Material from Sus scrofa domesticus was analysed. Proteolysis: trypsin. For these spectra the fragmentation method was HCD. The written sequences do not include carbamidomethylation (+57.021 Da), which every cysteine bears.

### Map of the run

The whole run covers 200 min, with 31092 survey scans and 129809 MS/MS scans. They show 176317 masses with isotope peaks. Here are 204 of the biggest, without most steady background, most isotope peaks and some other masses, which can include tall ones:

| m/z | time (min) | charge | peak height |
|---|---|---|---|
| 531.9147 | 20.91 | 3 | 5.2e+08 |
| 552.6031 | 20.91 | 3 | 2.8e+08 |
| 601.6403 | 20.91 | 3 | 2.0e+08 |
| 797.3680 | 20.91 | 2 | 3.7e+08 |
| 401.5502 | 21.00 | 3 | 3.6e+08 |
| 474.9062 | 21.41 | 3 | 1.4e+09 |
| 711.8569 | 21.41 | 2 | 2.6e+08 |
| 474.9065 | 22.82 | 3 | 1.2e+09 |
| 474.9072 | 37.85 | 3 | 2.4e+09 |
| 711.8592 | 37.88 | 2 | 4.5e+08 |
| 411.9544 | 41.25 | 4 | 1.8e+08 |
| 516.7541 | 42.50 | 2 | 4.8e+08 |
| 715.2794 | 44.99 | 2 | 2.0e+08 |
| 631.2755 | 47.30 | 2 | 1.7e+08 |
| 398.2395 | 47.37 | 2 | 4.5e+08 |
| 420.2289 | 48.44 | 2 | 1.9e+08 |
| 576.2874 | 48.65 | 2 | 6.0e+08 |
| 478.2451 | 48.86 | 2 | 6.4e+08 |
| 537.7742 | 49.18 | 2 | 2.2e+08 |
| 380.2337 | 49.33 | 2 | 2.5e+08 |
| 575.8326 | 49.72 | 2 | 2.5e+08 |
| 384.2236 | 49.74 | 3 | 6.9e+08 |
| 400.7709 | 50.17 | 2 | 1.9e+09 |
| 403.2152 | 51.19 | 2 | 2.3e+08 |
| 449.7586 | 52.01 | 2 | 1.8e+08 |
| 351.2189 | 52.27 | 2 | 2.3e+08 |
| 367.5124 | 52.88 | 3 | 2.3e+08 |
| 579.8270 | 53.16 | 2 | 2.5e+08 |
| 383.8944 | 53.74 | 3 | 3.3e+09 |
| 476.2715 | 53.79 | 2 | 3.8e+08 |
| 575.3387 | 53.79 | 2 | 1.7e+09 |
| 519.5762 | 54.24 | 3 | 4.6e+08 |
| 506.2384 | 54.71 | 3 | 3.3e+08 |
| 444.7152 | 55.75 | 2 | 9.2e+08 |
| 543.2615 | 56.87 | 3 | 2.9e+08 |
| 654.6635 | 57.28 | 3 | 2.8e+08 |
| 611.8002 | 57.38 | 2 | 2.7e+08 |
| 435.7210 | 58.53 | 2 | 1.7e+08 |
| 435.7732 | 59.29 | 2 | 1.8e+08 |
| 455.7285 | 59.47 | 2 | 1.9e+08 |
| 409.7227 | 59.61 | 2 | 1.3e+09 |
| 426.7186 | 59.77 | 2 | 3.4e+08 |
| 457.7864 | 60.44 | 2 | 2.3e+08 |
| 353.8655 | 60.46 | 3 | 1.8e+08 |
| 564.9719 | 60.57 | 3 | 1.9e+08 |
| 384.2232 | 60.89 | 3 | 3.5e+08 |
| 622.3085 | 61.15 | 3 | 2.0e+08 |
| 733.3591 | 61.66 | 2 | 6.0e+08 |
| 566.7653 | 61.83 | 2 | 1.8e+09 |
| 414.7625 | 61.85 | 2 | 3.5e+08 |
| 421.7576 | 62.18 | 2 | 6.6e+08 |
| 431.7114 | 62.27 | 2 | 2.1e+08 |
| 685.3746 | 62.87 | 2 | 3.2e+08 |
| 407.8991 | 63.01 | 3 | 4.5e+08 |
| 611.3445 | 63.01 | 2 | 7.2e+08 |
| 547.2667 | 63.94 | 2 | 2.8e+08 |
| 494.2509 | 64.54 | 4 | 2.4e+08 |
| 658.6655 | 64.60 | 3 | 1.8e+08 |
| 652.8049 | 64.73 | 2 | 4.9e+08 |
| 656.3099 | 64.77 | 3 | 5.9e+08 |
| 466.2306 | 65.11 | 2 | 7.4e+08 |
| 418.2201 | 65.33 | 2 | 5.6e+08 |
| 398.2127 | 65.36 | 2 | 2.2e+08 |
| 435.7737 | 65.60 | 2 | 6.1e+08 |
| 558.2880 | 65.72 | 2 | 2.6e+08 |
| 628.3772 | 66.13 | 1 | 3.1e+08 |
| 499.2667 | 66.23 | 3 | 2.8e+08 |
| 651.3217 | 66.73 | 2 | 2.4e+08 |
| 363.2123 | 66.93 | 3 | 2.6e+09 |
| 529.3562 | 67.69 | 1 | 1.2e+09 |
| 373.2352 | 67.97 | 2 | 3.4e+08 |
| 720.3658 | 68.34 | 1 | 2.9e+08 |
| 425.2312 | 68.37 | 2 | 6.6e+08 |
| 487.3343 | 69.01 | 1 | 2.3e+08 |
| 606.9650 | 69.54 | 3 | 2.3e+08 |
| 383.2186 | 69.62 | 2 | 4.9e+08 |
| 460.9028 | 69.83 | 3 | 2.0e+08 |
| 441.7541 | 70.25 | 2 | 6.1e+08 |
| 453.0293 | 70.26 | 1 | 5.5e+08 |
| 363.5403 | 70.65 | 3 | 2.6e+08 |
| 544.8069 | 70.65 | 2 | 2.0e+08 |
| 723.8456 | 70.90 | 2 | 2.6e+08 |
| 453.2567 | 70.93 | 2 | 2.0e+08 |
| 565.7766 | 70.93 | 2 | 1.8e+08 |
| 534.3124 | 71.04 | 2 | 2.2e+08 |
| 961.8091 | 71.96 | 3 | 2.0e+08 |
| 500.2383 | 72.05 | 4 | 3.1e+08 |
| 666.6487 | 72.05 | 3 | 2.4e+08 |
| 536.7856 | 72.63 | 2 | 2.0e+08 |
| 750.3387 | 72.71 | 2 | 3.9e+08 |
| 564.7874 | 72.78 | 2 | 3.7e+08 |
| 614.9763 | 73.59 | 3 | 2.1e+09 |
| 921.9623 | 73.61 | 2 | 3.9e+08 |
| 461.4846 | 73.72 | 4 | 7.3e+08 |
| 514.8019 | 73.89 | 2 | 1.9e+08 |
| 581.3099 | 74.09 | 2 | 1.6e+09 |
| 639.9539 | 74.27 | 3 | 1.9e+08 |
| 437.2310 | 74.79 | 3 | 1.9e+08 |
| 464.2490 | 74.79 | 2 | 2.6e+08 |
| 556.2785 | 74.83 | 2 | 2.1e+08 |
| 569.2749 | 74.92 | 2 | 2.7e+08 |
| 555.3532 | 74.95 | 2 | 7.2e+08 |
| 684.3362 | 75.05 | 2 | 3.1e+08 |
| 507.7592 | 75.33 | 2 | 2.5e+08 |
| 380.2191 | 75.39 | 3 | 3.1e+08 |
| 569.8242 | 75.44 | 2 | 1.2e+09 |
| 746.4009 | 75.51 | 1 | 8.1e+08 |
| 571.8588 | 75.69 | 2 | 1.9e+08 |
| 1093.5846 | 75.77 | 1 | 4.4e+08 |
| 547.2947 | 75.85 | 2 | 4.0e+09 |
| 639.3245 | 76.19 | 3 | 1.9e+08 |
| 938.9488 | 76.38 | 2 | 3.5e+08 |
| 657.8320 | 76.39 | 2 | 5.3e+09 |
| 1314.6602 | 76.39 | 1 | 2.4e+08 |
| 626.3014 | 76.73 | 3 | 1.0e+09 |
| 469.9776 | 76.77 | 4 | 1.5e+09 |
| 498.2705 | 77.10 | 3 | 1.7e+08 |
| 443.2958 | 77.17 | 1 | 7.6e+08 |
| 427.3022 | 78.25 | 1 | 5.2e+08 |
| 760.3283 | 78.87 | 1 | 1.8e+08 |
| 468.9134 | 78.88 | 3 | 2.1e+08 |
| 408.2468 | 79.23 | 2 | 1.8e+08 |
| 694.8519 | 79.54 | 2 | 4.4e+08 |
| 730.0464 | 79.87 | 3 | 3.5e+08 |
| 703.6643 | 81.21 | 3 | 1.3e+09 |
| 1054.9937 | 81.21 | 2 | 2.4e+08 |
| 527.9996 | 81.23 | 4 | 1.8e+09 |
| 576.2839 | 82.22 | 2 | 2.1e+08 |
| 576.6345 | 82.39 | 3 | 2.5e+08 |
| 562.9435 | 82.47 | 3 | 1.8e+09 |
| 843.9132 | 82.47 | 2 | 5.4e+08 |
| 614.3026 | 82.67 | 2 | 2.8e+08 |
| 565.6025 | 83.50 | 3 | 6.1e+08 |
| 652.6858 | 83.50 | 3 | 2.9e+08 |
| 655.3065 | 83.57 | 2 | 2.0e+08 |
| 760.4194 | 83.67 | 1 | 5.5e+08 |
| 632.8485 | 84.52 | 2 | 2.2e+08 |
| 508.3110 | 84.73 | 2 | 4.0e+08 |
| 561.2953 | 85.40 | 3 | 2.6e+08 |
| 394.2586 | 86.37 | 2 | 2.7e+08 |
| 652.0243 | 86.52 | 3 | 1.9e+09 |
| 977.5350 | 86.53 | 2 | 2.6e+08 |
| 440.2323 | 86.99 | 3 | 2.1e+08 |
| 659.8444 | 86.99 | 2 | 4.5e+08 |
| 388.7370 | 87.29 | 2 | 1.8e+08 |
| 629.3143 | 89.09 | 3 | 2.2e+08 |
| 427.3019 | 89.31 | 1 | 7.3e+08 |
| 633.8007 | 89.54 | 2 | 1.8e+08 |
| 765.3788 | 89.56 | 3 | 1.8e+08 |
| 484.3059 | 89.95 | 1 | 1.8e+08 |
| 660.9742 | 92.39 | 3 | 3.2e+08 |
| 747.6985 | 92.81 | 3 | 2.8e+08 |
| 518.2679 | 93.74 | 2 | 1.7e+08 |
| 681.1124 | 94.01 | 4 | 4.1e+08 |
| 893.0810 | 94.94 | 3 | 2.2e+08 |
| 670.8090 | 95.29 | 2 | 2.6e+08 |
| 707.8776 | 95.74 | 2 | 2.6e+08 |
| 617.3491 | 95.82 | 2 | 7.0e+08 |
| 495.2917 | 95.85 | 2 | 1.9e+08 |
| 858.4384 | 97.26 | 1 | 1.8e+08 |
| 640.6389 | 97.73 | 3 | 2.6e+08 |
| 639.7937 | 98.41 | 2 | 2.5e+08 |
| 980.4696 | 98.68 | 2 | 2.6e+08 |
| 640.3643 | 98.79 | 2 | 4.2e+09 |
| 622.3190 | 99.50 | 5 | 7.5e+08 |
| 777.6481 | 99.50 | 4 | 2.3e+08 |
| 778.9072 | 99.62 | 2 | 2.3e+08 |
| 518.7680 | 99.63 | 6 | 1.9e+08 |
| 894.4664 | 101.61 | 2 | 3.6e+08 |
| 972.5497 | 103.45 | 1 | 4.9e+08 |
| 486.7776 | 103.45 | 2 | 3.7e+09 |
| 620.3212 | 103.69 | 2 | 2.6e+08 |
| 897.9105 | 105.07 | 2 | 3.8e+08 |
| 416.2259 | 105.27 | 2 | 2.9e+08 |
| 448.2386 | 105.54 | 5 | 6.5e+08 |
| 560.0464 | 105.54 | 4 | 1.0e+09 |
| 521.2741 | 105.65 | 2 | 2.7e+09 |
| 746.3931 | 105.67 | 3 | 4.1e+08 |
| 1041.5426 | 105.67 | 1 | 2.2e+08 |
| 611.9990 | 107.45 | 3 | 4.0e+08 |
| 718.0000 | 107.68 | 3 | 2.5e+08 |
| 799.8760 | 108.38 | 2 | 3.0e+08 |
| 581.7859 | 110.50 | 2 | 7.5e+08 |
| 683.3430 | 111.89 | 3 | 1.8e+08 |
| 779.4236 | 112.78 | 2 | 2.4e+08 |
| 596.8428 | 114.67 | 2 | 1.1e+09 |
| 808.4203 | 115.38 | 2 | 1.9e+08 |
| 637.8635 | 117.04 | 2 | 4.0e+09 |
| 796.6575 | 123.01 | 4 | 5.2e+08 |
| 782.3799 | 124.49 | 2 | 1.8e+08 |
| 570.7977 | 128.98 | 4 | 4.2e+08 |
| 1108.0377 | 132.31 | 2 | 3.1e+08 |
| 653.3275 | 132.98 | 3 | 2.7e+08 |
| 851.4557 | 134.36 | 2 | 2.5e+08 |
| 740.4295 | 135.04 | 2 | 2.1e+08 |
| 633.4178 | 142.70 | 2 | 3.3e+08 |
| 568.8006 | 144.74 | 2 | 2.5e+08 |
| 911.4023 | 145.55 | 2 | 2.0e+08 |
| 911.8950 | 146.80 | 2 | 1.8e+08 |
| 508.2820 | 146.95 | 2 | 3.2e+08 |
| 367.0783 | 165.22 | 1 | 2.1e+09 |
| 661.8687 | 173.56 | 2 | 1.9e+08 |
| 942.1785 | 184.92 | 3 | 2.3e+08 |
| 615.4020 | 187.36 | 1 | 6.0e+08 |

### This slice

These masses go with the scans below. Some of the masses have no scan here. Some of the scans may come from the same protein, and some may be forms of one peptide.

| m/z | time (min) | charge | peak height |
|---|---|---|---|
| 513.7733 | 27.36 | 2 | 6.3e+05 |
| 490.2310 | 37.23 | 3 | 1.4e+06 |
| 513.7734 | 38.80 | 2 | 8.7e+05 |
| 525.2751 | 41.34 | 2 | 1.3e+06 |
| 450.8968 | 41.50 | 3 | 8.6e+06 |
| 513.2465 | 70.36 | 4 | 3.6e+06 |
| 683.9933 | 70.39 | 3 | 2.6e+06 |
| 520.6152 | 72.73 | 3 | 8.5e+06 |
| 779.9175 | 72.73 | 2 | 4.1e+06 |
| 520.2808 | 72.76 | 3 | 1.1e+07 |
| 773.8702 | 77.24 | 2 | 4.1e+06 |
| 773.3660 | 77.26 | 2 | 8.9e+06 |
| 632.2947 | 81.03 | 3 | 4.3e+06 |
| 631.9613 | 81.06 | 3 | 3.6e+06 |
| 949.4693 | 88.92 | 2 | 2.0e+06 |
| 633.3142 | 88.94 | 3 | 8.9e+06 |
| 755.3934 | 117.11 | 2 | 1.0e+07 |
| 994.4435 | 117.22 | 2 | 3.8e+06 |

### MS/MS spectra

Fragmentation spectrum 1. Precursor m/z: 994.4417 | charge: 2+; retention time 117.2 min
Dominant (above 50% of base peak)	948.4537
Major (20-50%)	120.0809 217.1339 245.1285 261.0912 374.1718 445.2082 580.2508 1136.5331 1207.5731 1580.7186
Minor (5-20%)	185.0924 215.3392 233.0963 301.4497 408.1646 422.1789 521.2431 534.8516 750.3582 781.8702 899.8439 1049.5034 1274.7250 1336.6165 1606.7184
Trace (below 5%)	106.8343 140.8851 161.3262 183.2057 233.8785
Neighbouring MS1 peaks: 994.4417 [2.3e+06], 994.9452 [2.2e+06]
Marked peaks:
| m/z | ion |
|---|---|
| 422.1789 | y3 +SCR |
| 580.2508 | y5 +SA |
| 750.3582 | y7 +GI |
| 948.4537 | y9 +PT |
| 1049.5034 | y10 +T |
| 1136.5331 | y11 +S |
| 1207.5731 | y12 +A |
| 1336.6165 | y13 +E |
| 1580.7186 | y15 +PF |
| 261.0912 | b2 +EM |
| 408.1646 | b3 +F |
| 781.8702 | y15-H2O++ |
| 233.0963 | a2 |
| 217.1339 | int(FP-CO) |
| 245.1285 | int(FP) |
| 374.1718 | int(PFE) |
| 445.2082 | int(PFEA) |
| 521.2431 | int(FPFE) |
| 120.0809 | imm(F) |
ID: EMFPFEASTPTGISASCR
Certainty: highly likely, 90%

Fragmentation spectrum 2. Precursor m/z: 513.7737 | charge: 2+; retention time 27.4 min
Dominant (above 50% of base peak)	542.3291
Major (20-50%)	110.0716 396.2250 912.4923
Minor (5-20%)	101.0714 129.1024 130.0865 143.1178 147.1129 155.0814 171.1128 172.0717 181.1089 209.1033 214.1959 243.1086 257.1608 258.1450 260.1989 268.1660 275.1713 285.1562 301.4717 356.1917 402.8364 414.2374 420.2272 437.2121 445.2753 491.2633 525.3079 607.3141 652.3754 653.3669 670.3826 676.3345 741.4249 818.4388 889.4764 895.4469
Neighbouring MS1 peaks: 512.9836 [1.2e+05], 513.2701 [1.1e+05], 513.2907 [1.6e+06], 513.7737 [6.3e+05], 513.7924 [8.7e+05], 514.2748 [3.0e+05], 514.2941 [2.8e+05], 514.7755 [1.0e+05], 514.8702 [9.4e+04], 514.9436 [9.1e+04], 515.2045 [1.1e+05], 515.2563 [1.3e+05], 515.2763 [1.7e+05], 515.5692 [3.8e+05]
Marked peaks:
| m/z | ion |
|---|---|
| 147.1129 | y1 +K |
| 260.1989 | y2 +I |
| 420.2272 | y3 +C |
| 491.2633 | y4 +A |
| 818.4388 | y7 +EVV |
| 889.4764 | y8 +A |
| 209.1033 | b2 +HA |
| 437.2121 | b4 +EV |
| 607.3141 | b6 +VA |
| 129.1024 | y1-H2O |
| 130.0865 | y1-NH3 |
| 181.1089 | a2 |
| 110.0716 | imm(H) |
ID: HAEVVACIK
Certainty: almost certain, 99%
Probably co-isolated: IGNAQPGLQK [z=2] - b2 171.1128, y2 275.1713, b3 285.1562, b4 356.1917, y4 445.2753, y5 542.3291, y6 670.3826, y7 741.4249, y9 912.4923

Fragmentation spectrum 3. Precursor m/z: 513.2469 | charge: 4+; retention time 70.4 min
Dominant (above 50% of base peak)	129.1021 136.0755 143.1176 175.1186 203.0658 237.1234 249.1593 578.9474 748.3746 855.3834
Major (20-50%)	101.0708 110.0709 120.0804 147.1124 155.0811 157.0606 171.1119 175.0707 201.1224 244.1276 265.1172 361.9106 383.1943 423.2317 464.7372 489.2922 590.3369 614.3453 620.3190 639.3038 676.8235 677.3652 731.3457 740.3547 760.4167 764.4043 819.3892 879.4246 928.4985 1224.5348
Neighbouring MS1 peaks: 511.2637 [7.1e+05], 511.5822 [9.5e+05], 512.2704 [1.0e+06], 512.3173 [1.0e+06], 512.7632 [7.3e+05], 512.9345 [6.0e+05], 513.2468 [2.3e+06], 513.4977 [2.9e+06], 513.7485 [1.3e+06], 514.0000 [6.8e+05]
Marked peaks:
| m/z | ion |
|---|---|
| 175.1186 | y1 +R |
| 489.2922 | y3 +WK |
| 590.3369 | y4 +T |
| 677.3652 | y5 +S |
| 764.4043 | y6 +S |
| 879.4246 | y7 +D |
| 1224.5348 | y10 +DTE |
| 676.8235 | y11++ +K |
| 819.3892 | y14++ +GLD |
| 578.9474 | y15+++ +P |
| 203.0658 | b2 +SD |
| 175.0707 | a2 |
| 383.1943 | int(DLPG) |
ID: SDLPGLDKDTEDSSTWKR
Certainty: almost certain, 99%

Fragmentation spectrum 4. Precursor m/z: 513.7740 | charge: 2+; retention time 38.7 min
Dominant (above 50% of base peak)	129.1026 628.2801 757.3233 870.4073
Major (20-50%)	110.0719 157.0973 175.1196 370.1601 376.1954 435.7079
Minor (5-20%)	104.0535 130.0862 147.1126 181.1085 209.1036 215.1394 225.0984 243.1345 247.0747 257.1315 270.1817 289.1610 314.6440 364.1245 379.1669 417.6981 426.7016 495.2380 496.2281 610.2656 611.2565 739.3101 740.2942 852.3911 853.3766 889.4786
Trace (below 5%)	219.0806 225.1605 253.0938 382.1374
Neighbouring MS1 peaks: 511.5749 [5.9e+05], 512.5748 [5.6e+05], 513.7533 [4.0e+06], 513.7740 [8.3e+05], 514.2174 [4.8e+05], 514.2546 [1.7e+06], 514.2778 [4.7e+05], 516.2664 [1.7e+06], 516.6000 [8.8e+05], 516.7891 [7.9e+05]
Same precursor as scan 2, but 11 min later. The peaks in common include scan 2's b2, y1 and y8.
Marked peaks:
| m/z | ion |
|---|---|
| 147.1126 | y1 +K |
| 889.4786 | y8 |
| 209.1036 | b2 +HA |
| 129.1026 | y1-H2O |
| 130.0862 | y1-NH3 |
| 181.1085 | a2 |
| 110.0719 | imm(H) |
ID: HAEVVACIK
Certainty: highly likely, 90%

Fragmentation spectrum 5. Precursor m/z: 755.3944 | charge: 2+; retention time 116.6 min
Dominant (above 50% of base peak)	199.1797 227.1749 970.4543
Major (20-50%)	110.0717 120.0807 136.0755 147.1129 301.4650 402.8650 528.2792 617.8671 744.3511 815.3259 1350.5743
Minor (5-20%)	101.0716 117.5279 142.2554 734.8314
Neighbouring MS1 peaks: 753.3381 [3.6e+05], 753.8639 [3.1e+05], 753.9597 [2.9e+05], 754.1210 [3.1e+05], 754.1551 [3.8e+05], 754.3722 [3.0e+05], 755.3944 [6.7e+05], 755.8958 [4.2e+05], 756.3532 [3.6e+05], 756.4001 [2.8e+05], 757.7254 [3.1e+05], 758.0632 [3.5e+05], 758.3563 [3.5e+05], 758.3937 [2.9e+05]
Marked peaks:
| m/z | ion |
|---|---|
| 147.1129 | y1 +K |
| 528.2792 | y4 +AYF |
| 744.3511 | y6 +TD |
| 970.4543 | y8 +PE |
| 227.1749 | b2 +LL |
| 199.1797 | a2 |
| 120.0807 | imm(F) |
| 136.0755 | imm(Y) |
ID: LLVVDPETDAYFK
Certainty: highly likely, 90%

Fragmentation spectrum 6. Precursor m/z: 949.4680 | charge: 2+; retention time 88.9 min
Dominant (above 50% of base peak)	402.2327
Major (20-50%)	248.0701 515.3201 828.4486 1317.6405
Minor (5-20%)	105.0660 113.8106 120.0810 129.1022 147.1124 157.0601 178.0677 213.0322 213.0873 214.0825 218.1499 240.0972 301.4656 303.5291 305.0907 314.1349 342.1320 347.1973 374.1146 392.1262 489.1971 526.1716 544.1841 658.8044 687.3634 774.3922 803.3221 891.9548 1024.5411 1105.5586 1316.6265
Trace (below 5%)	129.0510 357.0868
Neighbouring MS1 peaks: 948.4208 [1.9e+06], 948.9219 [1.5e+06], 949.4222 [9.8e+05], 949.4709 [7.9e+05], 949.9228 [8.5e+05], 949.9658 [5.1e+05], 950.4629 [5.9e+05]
Marked peaks:
| m/z | ion |
|---|---|
| 147.1124 | y1 +K |
| 218.1499 | y2 +A |
| 347.1973 | y3 +E |
| 687.3634 | y7 |
| 774.3922 | y8 +S |
| 1024.5411 | y10 +HL |
| 891.9548 | y17++ |
| 213.0873 | b2 +DP |
| 129.1022 | y1-H2O |
| 120.0810 | imm(F) |
ID: DPFQESGLHLSPTAAEAK
Certainty: highly likely, 90%
Probably co-isolated: SCGSSTPDEFPTDIPGTK [z=2] - b2 248.0701, b3 305.0907, b4 392.1262, y4 402.2327, y5 515.3201, y8 828.4486

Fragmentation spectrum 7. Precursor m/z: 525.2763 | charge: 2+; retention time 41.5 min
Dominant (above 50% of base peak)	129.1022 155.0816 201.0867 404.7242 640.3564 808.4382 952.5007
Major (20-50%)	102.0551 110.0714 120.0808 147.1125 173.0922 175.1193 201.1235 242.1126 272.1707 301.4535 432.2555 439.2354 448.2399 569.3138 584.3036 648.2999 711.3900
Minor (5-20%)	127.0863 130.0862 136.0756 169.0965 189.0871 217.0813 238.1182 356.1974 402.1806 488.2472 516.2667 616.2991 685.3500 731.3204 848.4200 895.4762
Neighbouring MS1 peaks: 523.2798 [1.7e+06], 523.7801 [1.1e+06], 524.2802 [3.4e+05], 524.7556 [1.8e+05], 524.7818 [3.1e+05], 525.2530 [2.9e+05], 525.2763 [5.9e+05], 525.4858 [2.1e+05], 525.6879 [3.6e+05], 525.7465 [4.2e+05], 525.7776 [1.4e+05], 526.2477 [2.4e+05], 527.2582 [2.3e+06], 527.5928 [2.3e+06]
Marked peaks:
| m/z | ion |
|---|---|
| 175.1193 | y1 +R |
| 432.2555 | y4 +SGL |
| 569.3138 | y5 +H |
| 640.3564 | y6 +A |
| 711.3900 | y7 +A |
| 356.1974 | y7++ |
| 808.4382 | y8 +P |
| 404.7242 | y8++ |
| 895.4762 | y9 +S |
| 448.2399 | y9++ |
| 952.5007 | y10 +G |
| 155.0816 | b2 +PG |
| 242.1126 | b3 +S |
| 439.2354 | y9-H2O++ |
| 127.0863 | a2 |
| 516.2667 | precursor-H2O++ |
| 169.0965 | int(PA) |
| 110.0714 | imm(H) |
ID: PGSPAAHSGLR
Certainty: almost certain, 99%

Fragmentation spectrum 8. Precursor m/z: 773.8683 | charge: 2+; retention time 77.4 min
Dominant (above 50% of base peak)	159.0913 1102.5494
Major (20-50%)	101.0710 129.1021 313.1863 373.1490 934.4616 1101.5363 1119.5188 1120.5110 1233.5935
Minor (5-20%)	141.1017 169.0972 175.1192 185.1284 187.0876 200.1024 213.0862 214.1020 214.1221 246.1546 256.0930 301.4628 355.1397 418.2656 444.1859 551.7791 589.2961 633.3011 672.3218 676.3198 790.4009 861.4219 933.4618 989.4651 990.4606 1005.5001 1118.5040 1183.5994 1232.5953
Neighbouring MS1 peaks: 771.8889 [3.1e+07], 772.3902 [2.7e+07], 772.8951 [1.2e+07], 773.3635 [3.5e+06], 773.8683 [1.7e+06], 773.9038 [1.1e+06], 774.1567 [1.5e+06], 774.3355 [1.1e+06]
Marked peaks:
| m/z | ion |
|---|---|
| 589.2961 | y6 |
| 676.3198 | y7 +S |
| 933.4618 | y10 +GSL |
| 1101.5363 | y12 +PA |
| 373.1490 | b3 +ADW |
| 444.1859 | b4 +A |
| 129.1021 | y1-H2O |
| 355.1397 | b3-H2O |
| 101.0710 | imm(Q) |
| 159.0913 | imm(W) |
| 934.4616 | y10 M+1 |
ID: ADWAPAGSLSGEAGQK via the M+2 peak
Certainty: highly likely, 90%

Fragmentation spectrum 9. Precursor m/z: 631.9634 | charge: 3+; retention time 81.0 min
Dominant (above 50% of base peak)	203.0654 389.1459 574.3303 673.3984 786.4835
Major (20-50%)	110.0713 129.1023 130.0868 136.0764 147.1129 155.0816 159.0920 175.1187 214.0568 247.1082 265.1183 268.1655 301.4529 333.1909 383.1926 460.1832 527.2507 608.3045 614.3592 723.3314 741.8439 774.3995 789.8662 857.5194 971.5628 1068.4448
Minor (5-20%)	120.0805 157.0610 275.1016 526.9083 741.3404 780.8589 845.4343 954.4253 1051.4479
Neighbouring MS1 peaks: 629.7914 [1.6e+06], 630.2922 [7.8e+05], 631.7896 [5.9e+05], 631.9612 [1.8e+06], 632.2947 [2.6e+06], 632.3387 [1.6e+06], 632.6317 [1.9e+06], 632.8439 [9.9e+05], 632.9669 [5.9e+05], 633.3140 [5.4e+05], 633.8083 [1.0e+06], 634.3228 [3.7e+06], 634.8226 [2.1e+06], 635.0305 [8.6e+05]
Relative to scan 3, the neutral mass is about 156.09 Da lighter. The peaks in common include scan 3's b2. Moved by the same mass, divided by the ion's charge: that scan's y6 to 608.3045 (y5 here), y7 to 723.3314 (y6 here), y10 to 1068.4448 (y9 here), y14++ to 741.3404 (y13++ here).
Marked peaks:
| m/z | ion |
|---|---|
| 147.1129 | y1 +K |
| 333.1909 | y2 +W |
| 608.3045 | y5 +SST |
| 723.3314 | y6 +D |
| 1068.4448 | y9 +DTE |
| 741.3404 | y13++ |
| 789.8662 | y14++ +P |
| 203.0654 | b2 +SD |
| 129.1023 | y1-H2O |
| 130.0868 | y1-NH3 |
| 780.8589 | y14-H2O++ |
| 268.1655 | int(LPG) |
| 383.1926 | int(DLPG) |
| 159.0920 | imm(W) |
| 741.8439 | y13++ M+1 |
ID: SDLPGLDKDTEDSSTWK
Certainty: almost certain, 99%

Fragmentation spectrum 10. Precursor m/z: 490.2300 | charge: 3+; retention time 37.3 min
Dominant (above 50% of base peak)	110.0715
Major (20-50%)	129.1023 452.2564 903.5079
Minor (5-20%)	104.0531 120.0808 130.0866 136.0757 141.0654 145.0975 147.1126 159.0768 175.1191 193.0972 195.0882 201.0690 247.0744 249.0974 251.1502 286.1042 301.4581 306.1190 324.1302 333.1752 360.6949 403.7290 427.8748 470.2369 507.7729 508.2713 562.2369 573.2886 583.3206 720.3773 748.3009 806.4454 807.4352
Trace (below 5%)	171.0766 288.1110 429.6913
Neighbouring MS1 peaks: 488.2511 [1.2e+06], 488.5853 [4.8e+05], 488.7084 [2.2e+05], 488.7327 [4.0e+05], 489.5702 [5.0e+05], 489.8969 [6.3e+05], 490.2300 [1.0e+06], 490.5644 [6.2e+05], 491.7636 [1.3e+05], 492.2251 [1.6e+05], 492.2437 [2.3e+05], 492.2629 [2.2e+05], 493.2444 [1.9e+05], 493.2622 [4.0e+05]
Marked peaks:
| m/z | ion |
|---|---|
| 147.1126 | y1 +K |
| 333.1752 | y3 +GE |
| 470.2369 | y4 +H |
| 583.3206 | y5 +L |
| 720.3773 | y6 +H |
| 360.6949 | y6++ |
| 427.8748 | y11+++ |
| 324.1302 | b3 +GEH |
| 748.3009 | b7 |
| 129.1023 | y1-H2O |
| 130.0866 | y1-NH3 |
| 306.1190 | b3-H2O |
| 159.0768 | a2 |
| 195.0882 | int(HG) |
| 251.1502 | int(HL) |
| 110.0715 | imm(H) |
| 120.0808 | imm(F) |
| 136.0757 | imm(Y) |
ID: GEHGYGFHLHGEK via the M+1 peak
Certainty: almost certain, 99%

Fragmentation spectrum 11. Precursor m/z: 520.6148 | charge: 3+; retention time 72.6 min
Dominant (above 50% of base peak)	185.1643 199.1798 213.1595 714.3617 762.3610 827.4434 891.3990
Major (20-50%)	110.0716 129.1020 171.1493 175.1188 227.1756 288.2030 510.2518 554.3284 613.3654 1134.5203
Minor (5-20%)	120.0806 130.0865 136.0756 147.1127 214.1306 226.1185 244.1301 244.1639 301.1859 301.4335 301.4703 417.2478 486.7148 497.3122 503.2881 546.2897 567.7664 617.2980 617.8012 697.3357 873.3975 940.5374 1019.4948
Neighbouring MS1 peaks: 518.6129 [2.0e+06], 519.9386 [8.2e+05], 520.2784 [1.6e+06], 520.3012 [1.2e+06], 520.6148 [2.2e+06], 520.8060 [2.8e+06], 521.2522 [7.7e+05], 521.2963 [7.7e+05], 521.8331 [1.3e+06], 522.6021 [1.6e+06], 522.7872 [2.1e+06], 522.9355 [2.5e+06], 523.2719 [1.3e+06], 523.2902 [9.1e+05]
Marked peaks:
| m/z | ion |
|---|---|
| 175.1188 | y1 +R |
| 288.2030 | y2 +L |
| 417.2478 | y3 +E |
| 546.2897 | y4 +E |
| 762.3610 | y6 +TD |
| 891.3990 | y7 +E |
| 1019.4948 | y8 +K |
| 510.2518 | y8++ |
| 1134.5203 | y9 +D |
| 567.7664 | y9++ |
| 617.2980 | y10++ +V |
| 227.1756 | b2 +LL |
| 873.3975 | y7-H2O |
| 714.3617 | y12-H2O++ |
| 199.1798 | a2 |
| 185.1643 | int(LV-CO) |
| 213.1595 | int(LV) |
| 244.1301 | int(DK) |
| 617.8012 | y10++ M+1 |
ID: LLVVDKETDEELR via the M+1 peak
Certainty: almost certain, 99%

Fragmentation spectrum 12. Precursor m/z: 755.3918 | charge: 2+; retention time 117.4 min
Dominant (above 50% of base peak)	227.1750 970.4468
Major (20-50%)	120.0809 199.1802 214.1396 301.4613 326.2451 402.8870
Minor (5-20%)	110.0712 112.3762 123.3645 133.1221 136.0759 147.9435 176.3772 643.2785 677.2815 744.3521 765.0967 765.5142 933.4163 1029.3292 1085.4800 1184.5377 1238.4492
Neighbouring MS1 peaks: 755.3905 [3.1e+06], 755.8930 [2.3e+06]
Same precursor as scan 5. Recurring here: scan 5's b2, y6 and y8.
Marked peaks:
| m/z | ion |
|---|---|
| 744.3521 | y6 |
| 970.4468 | y8 +PE |
| 1085.4800 | y9 +D |
| 1184.5377 | y10 +V |
| 227.1750 | b2 +LL |
| 326.2451 | b3 +V |
| 199.1802 | a2 |
| 120.0809 | imm(F) |
| 136.0759 | imm(Y) |
ID: LLVVDPETDAYFK
Certainty: highly likely, 90%

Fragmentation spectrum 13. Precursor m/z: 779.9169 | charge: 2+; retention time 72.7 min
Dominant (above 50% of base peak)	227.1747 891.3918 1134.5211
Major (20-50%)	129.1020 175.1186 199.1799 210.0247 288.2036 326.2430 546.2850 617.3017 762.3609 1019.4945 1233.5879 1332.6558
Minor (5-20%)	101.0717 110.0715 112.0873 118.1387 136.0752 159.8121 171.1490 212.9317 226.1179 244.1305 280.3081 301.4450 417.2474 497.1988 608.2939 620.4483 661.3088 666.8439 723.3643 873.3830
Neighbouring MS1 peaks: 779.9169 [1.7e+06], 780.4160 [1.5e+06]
Marked peaks:
| m/z | ion |
|---|---|
| 175.1186 | y1 +R |
| 288.2036 | y2 +L |
| 417.2474 | y3 +E |
| 546.2850 | y4 +E |
| 661.3088 | y5 +D |
| 762.3609 | y6 +T |
| 891.3918 | y7 +E |
| 1019.4945 | y8 +K |
| 1134.5211 | y9 +D |
| 1233.5879 | y10 +V |
| 617.3017 | y10++ |
| 1332.6558 | y11 +V |
| 723.3643 | y12++ +L |
| 227.1747 | b2 +LL |
| 326.2430 | b3 +V |
| 873.3830 | y7-H2O |
| 608.2939 | y10-H2O++ |
| 199.1799 | a2 |
| 244.1305 | int(DK) |
| 112.0873 | imm(R-NH3) |
ID: LLVVDKETDEELR
Certainty: almost certain, 99%

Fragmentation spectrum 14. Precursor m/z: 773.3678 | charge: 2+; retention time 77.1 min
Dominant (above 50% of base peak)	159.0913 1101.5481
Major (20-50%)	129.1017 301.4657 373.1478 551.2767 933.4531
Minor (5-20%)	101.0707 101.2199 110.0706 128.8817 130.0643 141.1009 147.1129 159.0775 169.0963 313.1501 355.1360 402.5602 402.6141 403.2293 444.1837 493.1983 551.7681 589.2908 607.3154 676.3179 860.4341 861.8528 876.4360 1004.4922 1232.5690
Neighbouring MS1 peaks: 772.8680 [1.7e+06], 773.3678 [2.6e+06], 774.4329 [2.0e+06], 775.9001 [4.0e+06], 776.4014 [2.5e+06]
Marked peaks:
| m/z | ion |
|---|---|
| 147.1129 | y1 +K |
| 403.2293 | y4 +AGQ |
| 589.2908 | y6 +GE |
| 676.3179 | y7 +S |
| 876.4360 | y9 +SL |
| 933.4531 | y10 +G |
| 1004.4922 | y11 +A |
| 1101.5481 | y12 +P |
| 551.2767 | y12++ |
| 373.1478 | b3 +ADW |
| 444.1837 | b4 +A |
| 129.1017 | y1-H2O |
| 355.1360 | b3-H2O |
| 159.0775 | a2 |
| 141.1009 | int(AP-CO) |
| 169.0963 | int(AP) |
| 313.1501 | int(PAGS) |
| 101.0707 | imm(Q) |
| 159.0913 | imm(W) |
ID: ADWAPAGSLSGEAGQK via the M+1 peak
Certainty: almost certain, 99%

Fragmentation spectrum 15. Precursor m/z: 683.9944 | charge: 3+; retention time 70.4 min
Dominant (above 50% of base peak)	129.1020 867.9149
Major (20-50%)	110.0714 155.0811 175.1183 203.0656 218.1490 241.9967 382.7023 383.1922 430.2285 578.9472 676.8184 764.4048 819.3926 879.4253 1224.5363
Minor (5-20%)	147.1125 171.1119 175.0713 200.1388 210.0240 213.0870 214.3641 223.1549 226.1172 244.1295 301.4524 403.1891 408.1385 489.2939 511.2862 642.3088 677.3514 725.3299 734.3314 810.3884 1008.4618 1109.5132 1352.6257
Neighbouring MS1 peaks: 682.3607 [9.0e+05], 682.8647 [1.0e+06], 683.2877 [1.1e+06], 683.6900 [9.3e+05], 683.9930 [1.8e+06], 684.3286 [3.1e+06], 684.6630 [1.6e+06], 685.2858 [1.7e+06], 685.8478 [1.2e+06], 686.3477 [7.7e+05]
Same neutral mass as scan 3, at another charge and at about the same time. The peaks in common include scan 3's y1, y3, y6, y7, y10, y11++, y14++ and y15+++.
Marked peaks:
| m/z | ion |
|---|---|
| 175.1183 | y1 +R |
| 489.2939 | y3 +WK |
| 764.4048 | y6 +SST |
| 382.7023 | y6++ |
| 879.4253 | y7 +D |
| 1008.4618 | y8 +E |
| 1109.5132 | y9 +T |
| 1224.5363 | y10 +D |
| 1352.6257 | y11 +K |
| 676.8184 | y11++ |
| 734.3314 | y12++ +D |
| 819.3926 | y14++ +GL |
| 867.9149 | y15++ +P |
| 578.9472 | y15+++ |
| 203.0656 | b2 +SD |
| 725.3299 | y12-H2O++ |
| 810.3884 | y14-H2O++ |
| 175.0713 | a2 |
| 155.0811 | int(PG) |
| 171.1119 | int(GL) |
| 244.1295 | int(DK) |
| 383.1922 | int(DLPG) |
| 511.2862 | int(PGLDK) |
ID: SDLPGLDKDTEDSSTWKR
Certainty: almost certain, 99%

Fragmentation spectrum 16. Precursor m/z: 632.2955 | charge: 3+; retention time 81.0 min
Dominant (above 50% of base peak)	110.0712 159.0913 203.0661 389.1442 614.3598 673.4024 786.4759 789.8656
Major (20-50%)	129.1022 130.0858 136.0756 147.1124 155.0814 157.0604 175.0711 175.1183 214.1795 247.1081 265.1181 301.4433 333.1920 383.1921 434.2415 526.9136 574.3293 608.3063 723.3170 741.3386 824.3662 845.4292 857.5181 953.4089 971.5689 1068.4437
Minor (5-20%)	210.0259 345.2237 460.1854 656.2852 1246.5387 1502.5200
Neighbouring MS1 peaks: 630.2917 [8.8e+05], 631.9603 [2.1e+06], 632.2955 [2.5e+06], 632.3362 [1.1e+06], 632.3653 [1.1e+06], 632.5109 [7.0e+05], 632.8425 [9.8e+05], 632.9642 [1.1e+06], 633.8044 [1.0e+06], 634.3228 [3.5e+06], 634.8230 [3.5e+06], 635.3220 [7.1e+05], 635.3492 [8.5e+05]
Marked peaks:
| m/z | ion |
|---|---|
| 147.1124 | y1 +K |
| 333.1920 | y2 +W |
| 434.2415 | y3 +T |
| 608.3063 | y5 +SS |
| 723.3170 | y6 +D |
| 953.4089 | y8 +TE |
| 1068.4437 | y9 +D |
| 656.2852 | y11++ +DK |
| 741.3386 | y13++ +GL |
| 789.8656 | y14++ +P |
| 526.9136 | y14+++ |
| 203.0661 | b2 +SD |
| 129.1022 | y1-H2O |
| 130.0858 | y1-NH3 |
| 175.0711 | a2 |
| 383.1921 | int(DLPG) |
| 159.0913 | imm(W) |
ID: SDLPGLDKDTEDSSTWK via the M+1 peak
Certainty: almost certain, 99%

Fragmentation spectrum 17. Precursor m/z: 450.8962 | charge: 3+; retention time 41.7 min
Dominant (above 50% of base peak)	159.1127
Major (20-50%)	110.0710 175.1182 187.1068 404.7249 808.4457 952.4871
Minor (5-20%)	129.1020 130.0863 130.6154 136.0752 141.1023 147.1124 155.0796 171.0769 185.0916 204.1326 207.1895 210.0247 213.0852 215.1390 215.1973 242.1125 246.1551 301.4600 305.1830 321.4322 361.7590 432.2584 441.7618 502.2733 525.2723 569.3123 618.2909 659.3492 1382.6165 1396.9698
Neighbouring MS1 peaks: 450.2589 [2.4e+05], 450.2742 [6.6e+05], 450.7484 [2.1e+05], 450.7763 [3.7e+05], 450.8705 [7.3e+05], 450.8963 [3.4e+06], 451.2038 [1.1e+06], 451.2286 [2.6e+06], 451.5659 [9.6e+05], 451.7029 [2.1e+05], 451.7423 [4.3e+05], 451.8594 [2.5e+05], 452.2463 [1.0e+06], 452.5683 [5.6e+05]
Relative to scan 7, this peptide measures about 301.13 Da heavier. Recurring here: scan 7's y1, y4, y5, y8, y8++ and y10.
Marked peaks:
| m/z | ion |
|---|---|
| 175.1182 | y1 +R |
| 432.2584 | y4 +SGL |
| 569.3123 | y5 +H |
| 808.4457 | y8 +PAA |
| 404.7249 | y8++ |
| 952.4871 | y10 +GS |
| 525.2723 | y11++ +P |
| 187.1068 | b2 +SV |
| 159.1127 | a2 |
| 155.0796 | int(PG) |
| 185.0916 | int(SP) |
| 213.0852 | int(DP) |
| 242.1125 | int(PGS) |
| 110.0710 | imm(H) |
ID: SVDPGSPAAHSGLR
Certainty: almost certain, 99%

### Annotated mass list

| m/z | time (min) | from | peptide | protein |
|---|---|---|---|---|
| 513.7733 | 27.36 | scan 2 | HAEVVACIK | Na(+)/H(+) exchange regulatory cofactor NHE-RF (A0A481BZK7) |
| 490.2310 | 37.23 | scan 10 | GEHGYGFHLHGEK via the M+1 peak | Na(+)/H(+) exchange regulatory cofactor NHE-RF (A0A481BZK7) |
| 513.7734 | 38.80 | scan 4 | HAEVVACIK | Na(+)/H(+) exchange regulatory cofactor NHE-RF (A0A481BZK7) |
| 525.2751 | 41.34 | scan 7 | PGSPAAHSGLR | Na(+)/H(+) exchange regulatory cofactor NHE-RF (A0A481BZK7) |
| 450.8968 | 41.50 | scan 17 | SVDPGSPAAHSGLR | Na(+)/H(+) exchange regulatory cofactor NHE-RF (A0A481BZK7) |
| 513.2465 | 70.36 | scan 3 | SDLPGLDKDTEDSSTWKR | Na(+)/H(+) exchange regulatory cofactor NHE-RF (A0A481BZK7) |
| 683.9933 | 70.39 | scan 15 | SDLPGLDKDTEDSSTWKR | Na(+)/H(+) exchange regulatory cofactor NHE-RF (A0A481BZK7) |
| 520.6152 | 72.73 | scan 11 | LLVVDKETDEELR via the M+1 peak | Na(+)/H(+) exchange regulatory cofactor NHE-RF (A0A481BZK7) |
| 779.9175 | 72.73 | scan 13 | LLVVDKETDEELR | Na(+)/H(+) exchange regulatory cofactor NHE-RF (A0A481BZK7) |
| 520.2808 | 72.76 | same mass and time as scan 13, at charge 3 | LLVVDKETDEELR | Na(+)/H(+) exchange regulatory cofactor NHE-RF (A0A481BZK7) |
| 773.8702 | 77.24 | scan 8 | ADWAPAGSLSGEAGQK via the M+2 peak | Na(+)/H(+) exchange regulatory cofactor NHE-RF (A0A481BZK7) |
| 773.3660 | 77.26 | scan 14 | ADWAPAGSLSGEAGQK via the M+1 peak | Na(+)/H(+) exchange regulatory cofactor NHE-RF (A0A481BZK7) |
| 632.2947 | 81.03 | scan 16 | SDLPGLDKDTEDSSTWK via the M+1 peak | Na(+)/H(+) exchange regulatory cofactor NHE-RF (A0A481BZK7) |
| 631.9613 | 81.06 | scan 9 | SDLPGLDKDTEDSSTWK | Na(+)/H(+) exchange regulatory cofactor NHE-RF (A0A481BZK7) |
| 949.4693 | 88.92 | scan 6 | DPFQESGLHLSPTAAEAK | Na(+)/H(+) exchange regulatory cofactor NHE-RF (A0A481BZK7) |
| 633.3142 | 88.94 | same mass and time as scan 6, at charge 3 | DPFQESGLHLSPTAAEAK | Na(+)/H(+) exchange regulatory cofactor NHE-RF (A0A481BZK7) |
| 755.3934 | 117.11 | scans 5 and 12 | LLVVDPETDAYFK | a variant or close relative of Na(+)/H(+) exchange regulatory cofactor NHE-RF (A0A481BZK7) |
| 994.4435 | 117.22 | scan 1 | EMFPFEASTPTGISASCR | Lamina-associated polypeptide 2, isoforms beta/gamma (A0A4X1SNW3) |

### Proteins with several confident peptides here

- Scans 2, 3, 4, 5, 6, 7, 8, 9, 10, 11, 12, 13, 14, 15, 16 and 17: 10 peptides of Na(+)/H(+) exchange regulatory cofactor NHE-RF (A0A481BZK7) or of its close relatives.